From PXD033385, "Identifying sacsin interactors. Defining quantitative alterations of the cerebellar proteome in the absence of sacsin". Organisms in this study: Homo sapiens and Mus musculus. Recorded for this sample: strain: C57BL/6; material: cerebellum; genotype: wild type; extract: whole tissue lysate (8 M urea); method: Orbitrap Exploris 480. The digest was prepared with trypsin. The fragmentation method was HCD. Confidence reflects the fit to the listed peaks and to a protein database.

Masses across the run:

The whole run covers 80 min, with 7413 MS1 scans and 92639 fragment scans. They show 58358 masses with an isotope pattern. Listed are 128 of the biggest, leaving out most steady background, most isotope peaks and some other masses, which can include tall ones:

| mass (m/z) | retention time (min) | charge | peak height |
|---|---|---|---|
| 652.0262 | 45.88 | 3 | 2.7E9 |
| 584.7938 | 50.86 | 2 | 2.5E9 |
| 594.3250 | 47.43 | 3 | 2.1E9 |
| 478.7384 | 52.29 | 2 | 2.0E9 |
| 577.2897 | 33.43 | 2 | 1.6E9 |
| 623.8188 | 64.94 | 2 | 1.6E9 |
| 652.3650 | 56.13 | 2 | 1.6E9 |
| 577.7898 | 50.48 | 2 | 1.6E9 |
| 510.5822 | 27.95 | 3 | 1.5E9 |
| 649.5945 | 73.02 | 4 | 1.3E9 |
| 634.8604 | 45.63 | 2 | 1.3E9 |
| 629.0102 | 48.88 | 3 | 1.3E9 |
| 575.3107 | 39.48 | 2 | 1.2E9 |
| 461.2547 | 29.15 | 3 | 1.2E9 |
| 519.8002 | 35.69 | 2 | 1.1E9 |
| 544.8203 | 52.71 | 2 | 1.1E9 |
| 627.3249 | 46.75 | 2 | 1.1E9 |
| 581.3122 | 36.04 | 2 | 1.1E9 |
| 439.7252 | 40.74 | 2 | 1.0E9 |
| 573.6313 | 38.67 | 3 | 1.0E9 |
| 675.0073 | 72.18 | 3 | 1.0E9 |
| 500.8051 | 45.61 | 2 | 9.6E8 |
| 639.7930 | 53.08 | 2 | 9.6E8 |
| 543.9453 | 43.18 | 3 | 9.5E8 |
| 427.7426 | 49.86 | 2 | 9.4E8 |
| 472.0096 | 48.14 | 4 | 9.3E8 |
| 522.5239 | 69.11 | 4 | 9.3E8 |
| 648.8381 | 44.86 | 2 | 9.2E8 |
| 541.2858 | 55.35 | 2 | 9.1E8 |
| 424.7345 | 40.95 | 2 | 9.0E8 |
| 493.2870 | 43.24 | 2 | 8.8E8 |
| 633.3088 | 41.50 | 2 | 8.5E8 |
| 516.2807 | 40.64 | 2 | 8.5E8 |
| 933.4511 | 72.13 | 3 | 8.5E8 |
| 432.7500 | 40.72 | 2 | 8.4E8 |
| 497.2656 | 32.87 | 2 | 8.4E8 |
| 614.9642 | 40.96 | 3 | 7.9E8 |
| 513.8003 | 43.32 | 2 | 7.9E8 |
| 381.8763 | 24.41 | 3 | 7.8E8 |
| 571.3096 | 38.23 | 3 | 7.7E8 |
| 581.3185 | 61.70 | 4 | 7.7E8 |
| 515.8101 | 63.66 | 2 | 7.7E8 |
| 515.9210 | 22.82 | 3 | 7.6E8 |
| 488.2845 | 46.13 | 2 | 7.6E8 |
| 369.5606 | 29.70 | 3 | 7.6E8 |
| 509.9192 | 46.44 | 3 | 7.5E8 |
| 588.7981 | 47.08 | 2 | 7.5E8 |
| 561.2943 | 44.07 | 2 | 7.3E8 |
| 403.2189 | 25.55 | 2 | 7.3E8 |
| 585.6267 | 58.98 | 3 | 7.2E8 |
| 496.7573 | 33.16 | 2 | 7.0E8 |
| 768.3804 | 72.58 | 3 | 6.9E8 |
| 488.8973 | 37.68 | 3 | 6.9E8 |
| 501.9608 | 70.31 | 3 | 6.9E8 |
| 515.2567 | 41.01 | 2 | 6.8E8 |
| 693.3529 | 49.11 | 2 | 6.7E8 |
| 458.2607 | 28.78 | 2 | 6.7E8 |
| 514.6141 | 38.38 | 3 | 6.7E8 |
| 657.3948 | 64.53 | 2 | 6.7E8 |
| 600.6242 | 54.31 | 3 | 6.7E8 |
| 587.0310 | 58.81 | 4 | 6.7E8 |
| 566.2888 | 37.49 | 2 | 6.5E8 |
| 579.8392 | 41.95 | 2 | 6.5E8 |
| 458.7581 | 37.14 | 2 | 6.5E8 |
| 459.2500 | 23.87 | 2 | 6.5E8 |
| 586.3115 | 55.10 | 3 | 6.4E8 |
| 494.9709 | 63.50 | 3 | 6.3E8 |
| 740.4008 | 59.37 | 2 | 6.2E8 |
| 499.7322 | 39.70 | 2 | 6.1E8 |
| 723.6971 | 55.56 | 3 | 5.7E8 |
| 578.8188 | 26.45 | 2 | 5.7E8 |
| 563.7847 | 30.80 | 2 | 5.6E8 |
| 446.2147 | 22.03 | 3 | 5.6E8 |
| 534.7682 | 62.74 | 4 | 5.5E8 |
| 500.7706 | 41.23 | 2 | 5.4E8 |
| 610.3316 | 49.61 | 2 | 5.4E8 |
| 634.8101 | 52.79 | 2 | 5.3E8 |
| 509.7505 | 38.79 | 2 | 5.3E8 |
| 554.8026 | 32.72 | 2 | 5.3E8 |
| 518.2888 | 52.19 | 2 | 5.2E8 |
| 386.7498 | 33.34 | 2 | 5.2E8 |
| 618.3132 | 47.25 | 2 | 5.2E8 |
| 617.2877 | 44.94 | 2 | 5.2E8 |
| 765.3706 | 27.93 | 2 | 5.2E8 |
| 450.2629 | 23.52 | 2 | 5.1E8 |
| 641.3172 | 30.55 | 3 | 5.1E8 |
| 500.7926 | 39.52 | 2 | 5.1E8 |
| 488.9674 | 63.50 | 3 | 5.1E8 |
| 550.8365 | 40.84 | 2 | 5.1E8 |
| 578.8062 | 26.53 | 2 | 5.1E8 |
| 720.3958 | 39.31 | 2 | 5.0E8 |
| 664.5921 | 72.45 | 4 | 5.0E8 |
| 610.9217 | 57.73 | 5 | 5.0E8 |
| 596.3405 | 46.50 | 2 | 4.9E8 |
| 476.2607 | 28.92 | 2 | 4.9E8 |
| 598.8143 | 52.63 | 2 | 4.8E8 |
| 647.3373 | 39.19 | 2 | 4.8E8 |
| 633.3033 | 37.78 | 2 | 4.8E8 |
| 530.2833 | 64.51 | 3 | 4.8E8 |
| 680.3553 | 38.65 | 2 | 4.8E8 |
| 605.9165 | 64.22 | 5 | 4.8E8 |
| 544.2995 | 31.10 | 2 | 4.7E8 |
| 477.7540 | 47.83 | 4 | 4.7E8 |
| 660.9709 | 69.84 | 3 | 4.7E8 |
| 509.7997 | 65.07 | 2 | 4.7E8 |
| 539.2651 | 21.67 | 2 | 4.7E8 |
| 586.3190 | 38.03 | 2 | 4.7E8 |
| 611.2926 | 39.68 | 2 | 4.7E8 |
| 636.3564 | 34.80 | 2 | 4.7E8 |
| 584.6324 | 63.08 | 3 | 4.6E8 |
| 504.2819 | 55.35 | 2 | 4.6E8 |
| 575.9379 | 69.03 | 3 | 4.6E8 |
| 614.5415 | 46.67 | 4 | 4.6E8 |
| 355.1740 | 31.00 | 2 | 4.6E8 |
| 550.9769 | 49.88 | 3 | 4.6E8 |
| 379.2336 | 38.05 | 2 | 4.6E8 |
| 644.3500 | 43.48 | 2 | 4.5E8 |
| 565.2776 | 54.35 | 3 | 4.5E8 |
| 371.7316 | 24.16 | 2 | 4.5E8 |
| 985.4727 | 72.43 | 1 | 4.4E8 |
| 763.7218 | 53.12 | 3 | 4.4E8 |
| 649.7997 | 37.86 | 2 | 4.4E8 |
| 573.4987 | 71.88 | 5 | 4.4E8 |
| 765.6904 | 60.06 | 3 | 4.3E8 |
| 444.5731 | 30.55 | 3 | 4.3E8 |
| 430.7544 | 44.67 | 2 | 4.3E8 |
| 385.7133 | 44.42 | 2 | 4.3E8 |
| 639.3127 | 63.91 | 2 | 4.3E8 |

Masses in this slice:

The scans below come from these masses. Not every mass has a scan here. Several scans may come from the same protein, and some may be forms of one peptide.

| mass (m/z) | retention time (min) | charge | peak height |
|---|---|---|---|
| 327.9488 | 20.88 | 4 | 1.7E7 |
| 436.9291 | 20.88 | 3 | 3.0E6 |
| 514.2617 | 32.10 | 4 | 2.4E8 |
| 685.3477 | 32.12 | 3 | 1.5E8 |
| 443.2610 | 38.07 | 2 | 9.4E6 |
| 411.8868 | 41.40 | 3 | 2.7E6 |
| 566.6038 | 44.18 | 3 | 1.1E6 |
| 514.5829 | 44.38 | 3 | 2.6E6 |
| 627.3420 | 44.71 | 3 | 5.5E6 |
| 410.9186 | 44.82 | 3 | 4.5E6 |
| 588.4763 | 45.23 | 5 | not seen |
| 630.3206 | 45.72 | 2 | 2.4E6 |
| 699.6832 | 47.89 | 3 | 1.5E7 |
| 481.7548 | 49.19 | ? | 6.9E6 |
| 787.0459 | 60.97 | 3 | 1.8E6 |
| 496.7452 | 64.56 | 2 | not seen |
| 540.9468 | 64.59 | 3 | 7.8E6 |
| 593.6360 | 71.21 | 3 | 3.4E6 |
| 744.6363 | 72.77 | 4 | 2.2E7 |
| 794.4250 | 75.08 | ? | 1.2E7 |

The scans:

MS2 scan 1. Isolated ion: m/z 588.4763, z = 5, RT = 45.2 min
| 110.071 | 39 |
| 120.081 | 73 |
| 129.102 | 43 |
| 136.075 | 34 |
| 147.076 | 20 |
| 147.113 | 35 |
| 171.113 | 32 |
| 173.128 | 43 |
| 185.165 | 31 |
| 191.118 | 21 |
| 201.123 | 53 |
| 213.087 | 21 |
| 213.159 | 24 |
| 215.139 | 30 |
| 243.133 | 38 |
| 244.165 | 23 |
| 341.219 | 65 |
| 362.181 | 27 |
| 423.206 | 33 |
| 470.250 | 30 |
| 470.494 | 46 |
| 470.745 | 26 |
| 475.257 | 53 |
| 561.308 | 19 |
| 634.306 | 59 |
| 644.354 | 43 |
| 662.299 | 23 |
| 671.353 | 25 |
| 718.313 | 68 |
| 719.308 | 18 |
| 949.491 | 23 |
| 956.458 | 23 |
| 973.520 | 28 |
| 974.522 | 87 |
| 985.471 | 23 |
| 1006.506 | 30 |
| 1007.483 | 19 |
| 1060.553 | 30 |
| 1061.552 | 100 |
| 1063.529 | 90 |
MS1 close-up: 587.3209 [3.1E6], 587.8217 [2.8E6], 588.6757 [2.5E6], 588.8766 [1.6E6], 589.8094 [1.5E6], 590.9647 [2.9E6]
Identified fragments: 110.071: H immonium; 120.081: F immonium; 129.102: y1-H2O; 136.075: Y immonium; 147.113: y1; 171.113: y3(2+); 215.139: a2; 243.133: b2; 244.165: y2; 341.219: y3; 423.206: y11(3+); 634.306: y11(2+); 718.313: int(PRSDFD); 985.471: y8
ID: LEAPDADELPRSDFDPGQDTYQHPPK
Confidence: highly likely

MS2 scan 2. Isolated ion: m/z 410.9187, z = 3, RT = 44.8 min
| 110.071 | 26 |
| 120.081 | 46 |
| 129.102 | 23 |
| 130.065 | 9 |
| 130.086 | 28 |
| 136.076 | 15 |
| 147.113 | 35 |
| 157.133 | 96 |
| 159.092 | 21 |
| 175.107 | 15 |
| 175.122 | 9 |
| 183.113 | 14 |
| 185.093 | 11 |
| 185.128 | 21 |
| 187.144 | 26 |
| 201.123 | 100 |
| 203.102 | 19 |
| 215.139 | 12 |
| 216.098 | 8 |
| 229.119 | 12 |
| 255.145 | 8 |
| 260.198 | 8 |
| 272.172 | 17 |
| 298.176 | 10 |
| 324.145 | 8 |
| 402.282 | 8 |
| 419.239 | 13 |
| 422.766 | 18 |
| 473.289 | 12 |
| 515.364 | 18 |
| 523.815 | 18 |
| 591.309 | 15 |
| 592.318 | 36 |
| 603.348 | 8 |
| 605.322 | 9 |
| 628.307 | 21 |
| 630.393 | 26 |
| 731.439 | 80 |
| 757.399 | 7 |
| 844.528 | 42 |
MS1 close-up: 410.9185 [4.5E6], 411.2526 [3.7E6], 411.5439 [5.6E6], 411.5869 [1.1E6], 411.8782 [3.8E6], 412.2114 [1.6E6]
Identified fragments: 129.102: y1-H2O; 130.086: y1-NH3; 147.113: y1; 157.133: a2; 175.107: int(TT-CO); 185.093: int(TT-H2O); 185.128: b2; 187.144: int(LT-CO); 201.123: int(DL-CO); 203.102: int(TT); 215.139: int(LT); 229.119: int(DL); 402.282: y3; 422.766: y7(2+); 473.289: y8(2+); 515.364: y4; 523.815: y9(2+); 630.393: y5; 731.439: y6; 844.528: y7
ID: ALTTITDLVRK
Confidence: almost certain

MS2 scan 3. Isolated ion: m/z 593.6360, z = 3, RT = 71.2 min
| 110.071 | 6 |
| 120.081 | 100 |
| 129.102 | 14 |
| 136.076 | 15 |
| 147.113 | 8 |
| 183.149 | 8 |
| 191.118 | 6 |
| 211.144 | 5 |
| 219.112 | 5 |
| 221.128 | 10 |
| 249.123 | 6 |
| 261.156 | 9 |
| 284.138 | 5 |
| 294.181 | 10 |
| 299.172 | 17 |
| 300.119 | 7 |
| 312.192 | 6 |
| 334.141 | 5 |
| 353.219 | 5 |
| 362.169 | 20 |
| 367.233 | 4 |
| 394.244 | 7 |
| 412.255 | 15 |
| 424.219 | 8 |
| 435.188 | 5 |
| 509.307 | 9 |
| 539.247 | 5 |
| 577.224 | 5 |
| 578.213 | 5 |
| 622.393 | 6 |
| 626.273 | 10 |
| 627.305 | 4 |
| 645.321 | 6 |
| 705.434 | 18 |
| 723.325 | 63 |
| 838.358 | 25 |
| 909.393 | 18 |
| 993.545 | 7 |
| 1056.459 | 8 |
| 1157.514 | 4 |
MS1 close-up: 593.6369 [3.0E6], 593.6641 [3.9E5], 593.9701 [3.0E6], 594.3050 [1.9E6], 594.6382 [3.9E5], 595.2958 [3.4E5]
Identified fragments: 120.081: F immonium; 129.102: y1-H2O; 136.076: Y immonium; 147.113: y1; 183.149: int(LP-CO); 191.118: int(FA-CO); 211.144: int(LP); 219.112: int(FA); 221.128: int(TF-CO); 249.123: int(TF); 261.156: y2; 294.181: int(PLT-H2O); 299.172: b3; 300.119: int(DPS); 312.192: int(PLT); 334.141: int(FAD); 362.169: y6(2+); 394.244: b4-H2O; 412.255: b4; 424.219: y3; 435.188: int(TFAD); 509.307: b5; 539.247: y4; 577.224: int(PSDYN); 622.393: b6; 626.273: y5; 645.321: int(PLTFAD); 705.434: b7-H2O; 723.325: y6; 838.358: y7; 909.393: y8; 1056.459: y9; 1157.514: y10
ID: QGLLPLTFADPSDYNK
Confidence: almost certain

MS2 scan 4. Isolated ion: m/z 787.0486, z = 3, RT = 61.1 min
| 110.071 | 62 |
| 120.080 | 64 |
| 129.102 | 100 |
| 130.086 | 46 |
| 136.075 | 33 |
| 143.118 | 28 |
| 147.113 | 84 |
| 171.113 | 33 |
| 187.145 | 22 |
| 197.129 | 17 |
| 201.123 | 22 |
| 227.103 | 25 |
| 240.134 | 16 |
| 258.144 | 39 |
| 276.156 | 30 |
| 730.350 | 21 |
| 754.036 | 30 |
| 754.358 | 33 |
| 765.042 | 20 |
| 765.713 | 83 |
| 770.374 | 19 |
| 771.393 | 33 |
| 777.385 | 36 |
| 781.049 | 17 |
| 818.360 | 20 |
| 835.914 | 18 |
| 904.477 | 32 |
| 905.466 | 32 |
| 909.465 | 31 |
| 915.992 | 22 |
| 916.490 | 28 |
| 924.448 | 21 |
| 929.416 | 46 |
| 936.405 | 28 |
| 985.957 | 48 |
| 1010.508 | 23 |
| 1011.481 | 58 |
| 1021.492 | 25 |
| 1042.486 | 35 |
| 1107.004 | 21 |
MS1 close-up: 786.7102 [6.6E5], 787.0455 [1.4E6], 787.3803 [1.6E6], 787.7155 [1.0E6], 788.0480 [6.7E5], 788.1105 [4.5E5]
Identified fragments: 110.071: H immonium; 120.080: F immonium; 129.102: y1-H2O; 130.086: y1-NH3; 136.075: Y immonium; 143.118: a2; 147.113: y1; 171.113: b2; 258.144: y2-H2O; 276.156: y2; 730.350: y17(3+); 765.713: precursor-CH4SO(3+); 771.393: y12(2+); 781.049: precursor-H2O(3+); 818.360: b7; 835.914: y13(2+); 909.465: y14(2+); 929.416: b15(2+); 985.957: b16(2+); 1021.492: y16(2+); 1042.486: b17(2+); 1107.004: b18(2+)
ID: VAM[+15.9949]SHFEP[+15.9949]SEYIRYDLLEK
Confidence: more likely than not

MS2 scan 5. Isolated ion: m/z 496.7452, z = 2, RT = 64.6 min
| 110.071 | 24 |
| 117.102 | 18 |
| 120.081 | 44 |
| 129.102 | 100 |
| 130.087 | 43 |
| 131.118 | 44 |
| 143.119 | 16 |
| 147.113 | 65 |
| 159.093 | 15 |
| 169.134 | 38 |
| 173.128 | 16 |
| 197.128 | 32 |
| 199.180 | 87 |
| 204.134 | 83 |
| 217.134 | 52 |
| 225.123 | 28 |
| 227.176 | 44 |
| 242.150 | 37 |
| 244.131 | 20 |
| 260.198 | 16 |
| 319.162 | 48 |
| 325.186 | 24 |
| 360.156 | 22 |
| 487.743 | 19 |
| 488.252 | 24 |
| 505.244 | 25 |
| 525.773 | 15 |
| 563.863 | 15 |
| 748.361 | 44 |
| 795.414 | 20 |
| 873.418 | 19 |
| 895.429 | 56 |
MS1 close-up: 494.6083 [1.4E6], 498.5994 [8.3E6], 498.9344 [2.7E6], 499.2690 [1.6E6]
Identified fragments: 120.081: F immonium; 129.102: y1-H2O; 130.087: y1-NH3; 147.113: y1; 159.093: W immonium; 204.134: y2; 217.134: a2; 244.131: int(DK); 319.162: y3; 360.156: b3; 487.743: precursor-H2O(2+); 488.252: b4; 505.244: y4; 748.361: y6; 895.429: y7
ID: PFDKWDGK
Confidence: almost certain

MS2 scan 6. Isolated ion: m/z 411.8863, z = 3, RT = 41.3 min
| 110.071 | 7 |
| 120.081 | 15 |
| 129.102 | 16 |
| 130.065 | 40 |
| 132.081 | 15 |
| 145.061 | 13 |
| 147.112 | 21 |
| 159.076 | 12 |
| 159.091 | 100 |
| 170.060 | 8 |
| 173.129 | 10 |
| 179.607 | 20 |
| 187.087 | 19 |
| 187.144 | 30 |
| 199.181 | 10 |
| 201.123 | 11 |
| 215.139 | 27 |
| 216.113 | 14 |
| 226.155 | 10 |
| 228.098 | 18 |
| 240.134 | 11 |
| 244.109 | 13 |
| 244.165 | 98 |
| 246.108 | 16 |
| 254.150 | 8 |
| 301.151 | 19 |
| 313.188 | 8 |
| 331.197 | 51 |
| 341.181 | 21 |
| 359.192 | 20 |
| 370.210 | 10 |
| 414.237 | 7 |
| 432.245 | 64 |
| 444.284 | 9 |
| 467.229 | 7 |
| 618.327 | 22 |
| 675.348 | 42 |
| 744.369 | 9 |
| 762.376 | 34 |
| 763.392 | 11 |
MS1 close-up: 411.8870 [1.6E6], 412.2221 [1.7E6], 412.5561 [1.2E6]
Identified fragments: 129.102: y1-H2O; 145.061: int(GS); 147.112: y1; 159.076: int(TG); 159.091: W immonium; 173.129: int(SL-CO); 187.144: a2; 201.123: int(SL); 215.139: b2; 216.113: int(GW-CO); 226.155: y2-H2O; 228.098: int(TGS-H2O); 244.109: int(GW); 244.165: y2; 246.108: int(TGS); 254.150: b3-H2O; 301.151: y5-NH3(2+); 313.188: y3-H2O; 331.197: y3; 341.181: b4-H2O; 359.192: b4; 414.237: y4-H2O; 432.245: y4; 618.327: y5; 675.348: y6; 744.369: y7-H2O; 762.376: y7
ID: LTGSLSGWTSPK
Confidence: almost certain

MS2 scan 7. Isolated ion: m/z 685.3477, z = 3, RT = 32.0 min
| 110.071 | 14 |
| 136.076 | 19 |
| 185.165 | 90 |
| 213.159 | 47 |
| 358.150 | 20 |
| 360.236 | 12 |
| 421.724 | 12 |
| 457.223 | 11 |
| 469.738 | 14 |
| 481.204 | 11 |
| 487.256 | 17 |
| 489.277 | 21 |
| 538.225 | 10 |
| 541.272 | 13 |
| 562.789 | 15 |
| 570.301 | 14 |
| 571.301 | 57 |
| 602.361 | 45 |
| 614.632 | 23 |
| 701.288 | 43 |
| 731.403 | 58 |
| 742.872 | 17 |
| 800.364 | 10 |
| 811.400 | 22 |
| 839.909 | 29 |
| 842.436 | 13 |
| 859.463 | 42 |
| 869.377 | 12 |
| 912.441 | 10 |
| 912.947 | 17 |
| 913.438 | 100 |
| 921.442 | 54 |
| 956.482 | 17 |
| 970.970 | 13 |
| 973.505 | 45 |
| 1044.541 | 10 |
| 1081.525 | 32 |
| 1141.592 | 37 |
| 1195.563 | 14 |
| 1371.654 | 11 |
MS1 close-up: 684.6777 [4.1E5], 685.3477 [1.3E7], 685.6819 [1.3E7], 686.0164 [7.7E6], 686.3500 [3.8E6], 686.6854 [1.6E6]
Identified fragments: 110.071: H immonium; 136.076: Y immonium; 185.165: a2; 213.159: b2; 358.150: int(YGH); 360.236: y3; 421.724: y7-NH3(2+); 457.223: b8(2+); 481.204: int(HLDD); 487.256: y8(2+); 489.277: y4; 541.272: b10(2+); 562.789: y10-NH3(2+); 570.301: b5; 571.301: y10(2+); 602.361: y5; 614.632: y16(3+); 731.403: y6; 742.872: y13(2+); 811.400: y14(2+); 839.909: y15(2+); 842.436: y7-NH3; 859.463: y7; 912.441: y16-H2O(2+); 912.947: y16-H2O(2+)+i; 913.438: b8; 921.442: y16(2+); 956.482: y8-NH3; 970.970: y17(2+); 973.505: y8; 1044.541: y9; 1081.525: b10; 1141.592: y10; 1195.563: b11; 1371.654: y12
ID: IVYGHLDDPANQEIERGK
Confidence: almost certain

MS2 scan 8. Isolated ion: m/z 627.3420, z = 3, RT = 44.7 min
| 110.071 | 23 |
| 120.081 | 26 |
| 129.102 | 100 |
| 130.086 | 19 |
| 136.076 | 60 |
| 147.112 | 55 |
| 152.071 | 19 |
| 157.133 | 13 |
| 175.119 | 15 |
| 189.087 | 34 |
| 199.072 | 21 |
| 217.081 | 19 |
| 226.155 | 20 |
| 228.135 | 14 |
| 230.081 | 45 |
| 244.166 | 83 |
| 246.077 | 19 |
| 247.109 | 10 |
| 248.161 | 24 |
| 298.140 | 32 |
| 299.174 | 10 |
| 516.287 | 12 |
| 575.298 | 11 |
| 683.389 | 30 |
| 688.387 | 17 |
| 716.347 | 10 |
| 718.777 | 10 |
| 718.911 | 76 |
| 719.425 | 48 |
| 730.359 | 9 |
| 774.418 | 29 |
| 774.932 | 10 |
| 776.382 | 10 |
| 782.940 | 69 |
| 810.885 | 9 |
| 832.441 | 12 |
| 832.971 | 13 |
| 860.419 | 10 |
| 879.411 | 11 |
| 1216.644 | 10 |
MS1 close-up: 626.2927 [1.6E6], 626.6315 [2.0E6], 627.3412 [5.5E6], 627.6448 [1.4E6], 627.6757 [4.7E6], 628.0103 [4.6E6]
Identified fragments: 129.102: y1-H2O; 130.086: y1-NH3; 147.112: y1; 189.087: a2; 199.072: b2-H2O; 217.081: b2; 228.135: int(VQ); 248.161: y2; 298.140: b3-H2O; 575.298: y5; 683.389: y12(2+); 688.387: y6; 718.911: y13(2+); 774.418: y14-NH3(2+); 782.940: y14(2+)
ID: DTVQALPVRPDLPETTK
Confidence: almost certain

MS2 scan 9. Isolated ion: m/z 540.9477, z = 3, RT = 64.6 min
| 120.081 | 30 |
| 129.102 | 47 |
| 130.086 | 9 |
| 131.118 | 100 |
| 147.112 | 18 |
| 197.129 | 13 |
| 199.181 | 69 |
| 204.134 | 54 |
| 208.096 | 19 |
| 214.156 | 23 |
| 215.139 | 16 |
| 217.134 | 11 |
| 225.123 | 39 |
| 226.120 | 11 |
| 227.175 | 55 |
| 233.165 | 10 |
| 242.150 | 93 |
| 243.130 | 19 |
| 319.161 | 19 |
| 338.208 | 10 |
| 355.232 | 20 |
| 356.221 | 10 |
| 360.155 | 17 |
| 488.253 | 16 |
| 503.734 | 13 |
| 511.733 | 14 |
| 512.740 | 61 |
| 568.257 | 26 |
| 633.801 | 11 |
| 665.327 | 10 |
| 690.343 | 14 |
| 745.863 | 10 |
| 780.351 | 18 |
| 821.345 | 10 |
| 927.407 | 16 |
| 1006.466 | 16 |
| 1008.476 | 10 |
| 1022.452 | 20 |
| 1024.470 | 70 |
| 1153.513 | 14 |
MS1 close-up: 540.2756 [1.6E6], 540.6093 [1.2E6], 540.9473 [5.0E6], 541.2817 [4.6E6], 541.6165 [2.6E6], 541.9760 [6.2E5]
Relative to scan 5, the neutral mass is about 628.35 Da heavier. The peaks in common include scan 5's y1, y2 and y3.
Identified fragments: 120.081: F immonium; 129.102: y1-H2O; 130.086: y1-NH3; 147.112: y1; 199.181: int(LL-CO); 204.134: y2; 214.156: a2; 225.123: b2-NH3; 227.175: int(LL); 242.150: b2; 319.161: y3; 338.208: b3-NH3; 355.232: b3; 360.155: int(PFD); 503.734: y8-H2O(2+); 512.740: y8(2+); 568.257: y9-H2O(2+); 633.801: y10(2+); 665.327: y5; 690.343: y11(2+); 745.863: y12-NH3(2+); 780.351: y6; 821.345: int(PFDKW[+31.9898]D); 1006.466: y8-H2O; 1024.470: y8; 1153.513: y9
ID: LQLLEPFDKW[+31.9898]DGK
Confidence: highly likely

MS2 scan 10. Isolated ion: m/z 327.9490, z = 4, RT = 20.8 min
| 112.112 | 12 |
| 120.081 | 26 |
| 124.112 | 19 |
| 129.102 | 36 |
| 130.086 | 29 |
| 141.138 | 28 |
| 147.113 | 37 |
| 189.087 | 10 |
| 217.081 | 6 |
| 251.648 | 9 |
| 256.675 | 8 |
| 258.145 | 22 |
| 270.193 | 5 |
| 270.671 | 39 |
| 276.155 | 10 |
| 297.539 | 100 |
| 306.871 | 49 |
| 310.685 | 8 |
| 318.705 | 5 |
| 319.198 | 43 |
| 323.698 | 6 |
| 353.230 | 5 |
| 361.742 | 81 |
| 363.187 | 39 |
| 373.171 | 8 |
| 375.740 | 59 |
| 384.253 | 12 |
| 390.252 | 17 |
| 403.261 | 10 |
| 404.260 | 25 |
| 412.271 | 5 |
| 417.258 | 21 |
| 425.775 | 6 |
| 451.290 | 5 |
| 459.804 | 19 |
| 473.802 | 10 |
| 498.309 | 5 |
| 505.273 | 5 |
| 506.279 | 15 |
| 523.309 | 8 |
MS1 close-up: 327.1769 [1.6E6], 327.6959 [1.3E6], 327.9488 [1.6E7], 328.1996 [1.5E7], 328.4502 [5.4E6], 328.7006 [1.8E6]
Identified fragments: 129.102: y1-H2O; 130.086: y1-NH3; 147.113: y1; 258.145: y2-H2O; 270.193: b2; 270.671: b4(2+); 276.155: y2; 310.685: b5-NH3(2+); 319.198: b5(2+); 363.187: y3; 375.740: b6(2+); 417.258: b7(2+); 473.802: b8(2+); 523.309: b4-NH3
ID: RLNRPLT[-18.0106]LSEK
Confidence: highly likely

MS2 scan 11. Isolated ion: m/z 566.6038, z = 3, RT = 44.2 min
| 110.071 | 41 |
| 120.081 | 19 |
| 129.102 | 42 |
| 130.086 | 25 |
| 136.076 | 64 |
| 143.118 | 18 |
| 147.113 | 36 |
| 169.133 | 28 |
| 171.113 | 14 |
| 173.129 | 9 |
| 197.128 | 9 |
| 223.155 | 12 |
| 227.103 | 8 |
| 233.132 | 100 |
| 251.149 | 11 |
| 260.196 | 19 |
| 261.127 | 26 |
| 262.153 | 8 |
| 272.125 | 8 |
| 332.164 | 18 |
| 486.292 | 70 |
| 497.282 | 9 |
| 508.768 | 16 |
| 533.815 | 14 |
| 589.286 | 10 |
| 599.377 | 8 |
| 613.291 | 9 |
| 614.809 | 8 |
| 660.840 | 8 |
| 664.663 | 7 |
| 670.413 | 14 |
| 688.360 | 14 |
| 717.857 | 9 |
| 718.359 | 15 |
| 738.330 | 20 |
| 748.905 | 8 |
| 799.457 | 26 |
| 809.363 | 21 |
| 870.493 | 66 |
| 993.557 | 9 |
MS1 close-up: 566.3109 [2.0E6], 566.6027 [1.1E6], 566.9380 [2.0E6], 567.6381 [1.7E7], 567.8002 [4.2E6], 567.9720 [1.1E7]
Identified fragments: 129.102: y1-H2O; 130.086: y1-NH3; 136.076: Y immonium; 147.113: y1; 260.196: y2; 613.291: b7; 738.330: y6; 809.363: y7
ID: AALNGADIYAGC[+57.0215]C[+57.0215]TLK
Confidence: highly likely
Likely also present: M[+15.9949]IAEAIPELK, 2+, precursor 565.81. Ions: 261.127: b2; 332.164: b3; 486.292: y4; 599.377: y5; 670.413: y6; 799.457: y7; 870.493: y8

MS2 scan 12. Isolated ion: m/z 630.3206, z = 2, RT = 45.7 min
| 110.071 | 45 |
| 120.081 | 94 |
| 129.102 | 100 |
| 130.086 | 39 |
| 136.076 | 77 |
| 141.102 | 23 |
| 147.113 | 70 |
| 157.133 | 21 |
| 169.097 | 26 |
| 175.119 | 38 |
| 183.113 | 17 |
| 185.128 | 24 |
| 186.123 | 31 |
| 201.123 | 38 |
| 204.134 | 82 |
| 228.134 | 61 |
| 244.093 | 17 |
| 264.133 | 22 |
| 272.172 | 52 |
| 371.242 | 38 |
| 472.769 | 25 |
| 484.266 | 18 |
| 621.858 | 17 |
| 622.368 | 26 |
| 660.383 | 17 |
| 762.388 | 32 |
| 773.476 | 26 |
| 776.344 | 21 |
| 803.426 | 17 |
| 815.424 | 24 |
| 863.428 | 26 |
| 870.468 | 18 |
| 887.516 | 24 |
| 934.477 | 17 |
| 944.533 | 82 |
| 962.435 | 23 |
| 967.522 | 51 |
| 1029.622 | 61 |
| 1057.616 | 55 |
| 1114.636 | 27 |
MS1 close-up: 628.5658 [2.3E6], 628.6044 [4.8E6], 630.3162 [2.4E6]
Identified fragments: 136.076: Y immonium; 175.119: y1; 264.133: a2; 272.172: y2; 484.266: y9(2+); 870.468: y8; 967.522: y9
ID: QYPALDLEGPR at M+1
Confidence: less likely
Also possible: LAIWDTAGQER - less likely
Different peptides fit this precursor.

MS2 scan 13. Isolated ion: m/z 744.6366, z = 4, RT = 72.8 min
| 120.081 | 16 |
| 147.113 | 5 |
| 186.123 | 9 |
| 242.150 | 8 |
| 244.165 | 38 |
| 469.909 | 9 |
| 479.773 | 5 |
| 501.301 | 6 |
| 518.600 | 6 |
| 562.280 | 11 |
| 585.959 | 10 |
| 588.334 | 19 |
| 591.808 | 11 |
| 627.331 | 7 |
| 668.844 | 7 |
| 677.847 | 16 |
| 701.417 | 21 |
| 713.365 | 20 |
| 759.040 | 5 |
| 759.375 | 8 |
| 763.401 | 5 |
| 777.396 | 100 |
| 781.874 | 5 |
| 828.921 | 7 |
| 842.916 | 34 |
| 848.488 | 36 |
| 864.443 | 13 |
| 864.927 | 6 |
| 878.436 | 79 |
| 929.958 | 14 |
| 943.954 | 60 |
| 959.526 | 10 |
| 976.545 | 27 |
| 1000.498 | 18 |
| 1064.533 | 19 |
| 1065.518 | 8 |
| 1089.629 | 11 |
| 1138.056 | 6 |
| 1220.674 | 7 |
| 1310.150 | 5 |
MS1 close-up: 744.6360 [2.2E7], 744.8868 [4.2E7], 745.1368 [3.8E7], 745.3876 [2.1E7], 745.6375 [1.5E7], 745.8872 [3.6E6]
Identified fragments: 120.081: F immonium; 147.113: y1; 242.150: y5-H2O(2+); 244.165: y2; 479.773: y9-H2O(2+); 501.301: y5; 518.600: b14(3+); 562.280: b15(3+); 585.959: b16(3+); 588.334: y6; 591.808: b10(2+); 627.331: b11(2+); 668.844: b12-H2O(2+); 677.847: b12(2+); 701.417: y7; 713.365: b13(2+); 759.040: b20(3+); 759.375: b20(3+)+i; 777.396: b14(2+); 842.916: b15(2+); 848.488: y8; 878.436: b16(2+); 943.954: b17(2+); 959.526: y9-NH3; 976.545: y9; 1000.498: b18(2+); 1064.533: b19(2+); 1089.629: y10; 1138.056: b20(2+); 1220.674: y11; 1310.150: b24(2+)
ID: LRPDRVAMQDATAQMAMLQFISSGLPK
Confidence: almost certain

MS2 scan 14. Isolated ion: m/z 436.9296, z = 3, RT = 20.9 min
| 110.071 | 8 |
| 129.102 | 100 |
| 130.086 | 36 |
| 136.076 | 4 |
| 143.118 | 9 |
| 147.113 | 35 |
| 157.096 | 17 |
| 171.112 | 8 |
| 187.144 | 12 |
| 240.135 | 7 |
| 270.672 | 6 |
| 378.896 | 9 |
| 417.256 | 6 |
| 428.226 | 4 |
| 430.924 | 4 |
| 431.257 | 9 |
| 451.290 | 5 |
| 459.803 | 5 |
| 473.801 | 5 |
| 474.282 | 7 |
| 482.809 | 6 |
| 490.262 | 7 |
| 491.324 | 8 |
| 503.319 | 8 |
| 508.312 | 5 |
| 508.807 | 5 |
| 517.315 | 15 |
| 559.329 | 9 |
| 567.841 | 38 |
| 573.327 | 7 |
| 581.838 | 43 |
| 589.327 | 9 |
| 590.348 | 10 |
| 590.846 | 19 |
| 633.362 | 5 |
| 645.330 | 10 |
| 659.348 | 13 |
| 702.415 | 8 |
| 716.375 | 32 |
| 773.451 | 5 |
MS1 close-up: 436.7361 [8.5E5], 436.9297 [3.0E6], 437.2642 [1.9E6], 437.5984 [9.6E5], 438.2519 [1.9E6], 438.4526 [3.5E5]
Identified fragments: 129.102: y1-H2O; 130.086: y1-NH3; 147.113: y1; 270.672: b4(2+); 417.256: b7(2+); 430.924: precursor-H2O(3+); 431.257: precursor-NH3(3+); 473.801: b8(2+); 508.312: b9-H2O(2+); 508.807: b9-NH3(2+); 517.315: b9(2+); 567.841: y10-H2O(2+); 573.327: b10-NH3(2+); 581.838: b10(2+)
ID: RLNRPLT[-18.0106]LSEK
Confidence: less likely

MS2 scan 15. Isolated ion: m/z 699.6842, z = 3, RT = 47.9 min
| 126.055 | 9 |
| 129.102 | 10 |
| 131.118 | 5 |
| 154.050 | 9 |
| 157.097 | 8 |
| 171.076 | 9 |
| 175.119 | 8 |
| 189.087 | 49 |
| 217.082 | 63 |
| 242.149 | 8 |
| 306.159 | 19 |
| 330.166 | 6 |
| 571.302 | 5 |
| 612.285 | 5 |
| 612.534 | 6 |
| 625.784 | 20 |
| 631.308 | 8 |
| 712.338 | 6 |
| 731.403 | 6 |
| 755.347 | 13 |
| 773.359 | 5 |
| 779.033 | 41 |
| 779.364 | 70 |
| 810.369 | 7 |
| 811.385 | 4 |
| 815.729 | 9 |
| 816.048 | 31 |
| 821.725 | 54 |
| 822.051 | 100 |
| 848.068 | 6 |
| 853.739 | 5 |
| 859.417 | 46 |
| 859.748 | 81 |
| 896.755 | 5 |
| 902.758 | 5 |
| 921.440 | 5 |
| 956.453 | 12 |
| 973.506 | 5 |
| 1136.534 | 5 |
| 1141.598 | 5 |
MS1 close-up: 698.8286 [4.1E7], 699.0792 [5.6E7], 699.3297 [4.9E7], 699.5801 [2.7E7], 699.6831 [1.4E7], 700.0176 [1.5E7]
Identified fragments: 129.102: a1; 157.097: b1; 571.302: y10(2+); 731.403: y6; 921.440: y16(2+); 956.453: b8; 973.506: y8; 1141.598: y10
ID: [+43.0058]-IVYGHLDDPANQEIERGK
Confidence: about even

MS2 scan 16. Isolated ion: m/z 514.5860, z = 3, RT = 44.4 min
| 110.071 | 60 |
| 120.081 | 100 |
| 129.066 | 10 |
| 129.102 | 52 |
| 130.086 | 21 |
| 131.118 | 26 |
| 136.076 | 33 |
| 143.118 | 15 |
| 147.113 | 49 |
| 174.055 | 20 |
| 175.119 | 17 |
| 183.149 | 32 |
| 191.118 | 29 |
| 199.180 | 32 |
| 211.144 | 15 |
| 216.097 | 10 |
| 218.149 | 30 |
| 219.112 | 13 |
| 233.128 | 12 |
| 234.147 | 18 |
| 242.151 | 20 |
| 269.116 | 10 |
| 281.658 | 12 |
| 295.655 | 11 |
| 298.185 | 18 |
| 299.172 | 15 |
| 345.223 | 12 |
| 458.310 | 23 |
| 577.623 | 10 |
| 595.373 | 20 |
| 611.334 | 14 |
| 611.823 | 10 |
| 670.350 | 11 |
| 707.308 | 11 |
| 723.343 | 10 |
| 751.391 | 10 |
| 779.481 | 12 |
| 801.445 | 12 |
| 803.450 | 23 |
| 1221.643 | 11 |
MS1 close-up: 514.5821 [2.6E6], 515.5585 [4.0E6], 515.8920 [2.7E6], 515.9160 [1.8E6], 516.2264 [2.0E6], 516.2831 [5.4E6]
Identified fragments: no ion series assigned
ID: no confident match

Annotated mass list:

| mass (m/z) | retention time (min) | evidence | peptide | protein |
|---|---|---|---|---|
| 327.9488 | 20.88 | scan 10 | RLNRPLT[-18.0106]LSEK | Aco2 |
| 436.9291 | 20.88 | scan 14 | RLNRPLT[-18.0106]LSEK (only a guess) | Aco2, if the peptide is right |
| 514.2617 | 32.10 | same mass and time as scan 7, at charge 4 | IVYGHLDDPANQEIERGK | Aco2 |
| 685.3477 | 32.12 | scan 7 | IVYGHLDDPANQEIERGK | Aco2 |
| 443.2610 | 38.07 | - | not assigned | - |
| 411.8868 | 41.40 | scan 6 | LTGSLSGWTSPK | Aco2 |
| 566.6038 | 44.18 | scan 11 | AALNGADIYAGC[+57.0215]C[+57.0215]TLK | Hnrnpll |
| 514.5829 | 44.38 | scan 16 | not assigned | - |
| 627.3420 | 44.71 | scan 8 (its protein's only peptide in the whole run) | DTVQALPVRPDLPETTK | Fmn2 (rests on one peptide) |
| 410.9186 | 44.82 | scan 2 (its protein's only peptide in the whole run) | ALTTITDLVRK | Smpd1 (rests on one peptide) |
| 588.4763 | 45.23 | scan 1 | LEAPDADELPRSDFDPGQDTYQHPPK | Aco2 |
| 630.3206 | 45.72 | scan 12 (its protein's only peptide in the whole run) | QYPALDLEGPR at M+1 (only a guess) | Fmn2, if the peptide is right (rests on one peptide) |
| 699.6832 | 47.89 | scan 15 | [+43.0058]-IVYGHLDDPANQEIERGK (only a guess) | Aco2, if the peptide is right |
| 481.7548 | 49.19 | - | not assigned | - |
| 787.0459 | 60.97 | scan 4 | VAM[+15.9949]SHFEP[+15.9949]SEYIRYDLLEK (uncertain) | Aco2, if the peptide is right |
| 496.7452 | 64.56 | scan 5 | PFDKWDGK | Aco2 |
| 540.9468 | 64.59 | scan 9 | LQLLEPFDKW[+31.9898]DGK | Aco2 |
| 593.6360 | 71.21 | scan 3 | QGLLPLTFADPSDYNK | Aco2 |
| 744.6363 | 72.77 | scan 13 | LRPDRVAMQDATAQMAMLQFISSGLPK | Aco2 |
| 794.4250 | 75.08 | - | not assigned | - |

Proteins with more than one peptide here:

- Scans 1, 3, 5, 6, 7, 9, 10 and 13: 8 peptides of Aconitate hydratase, mitochondrial (Aco2, Q99KI0). These scans cover residues 58-86, 91-117, 234-245, 524-549, 565-577 and 702-717 of its 780 residues. Scans 4, 14 and 15 may belong here too.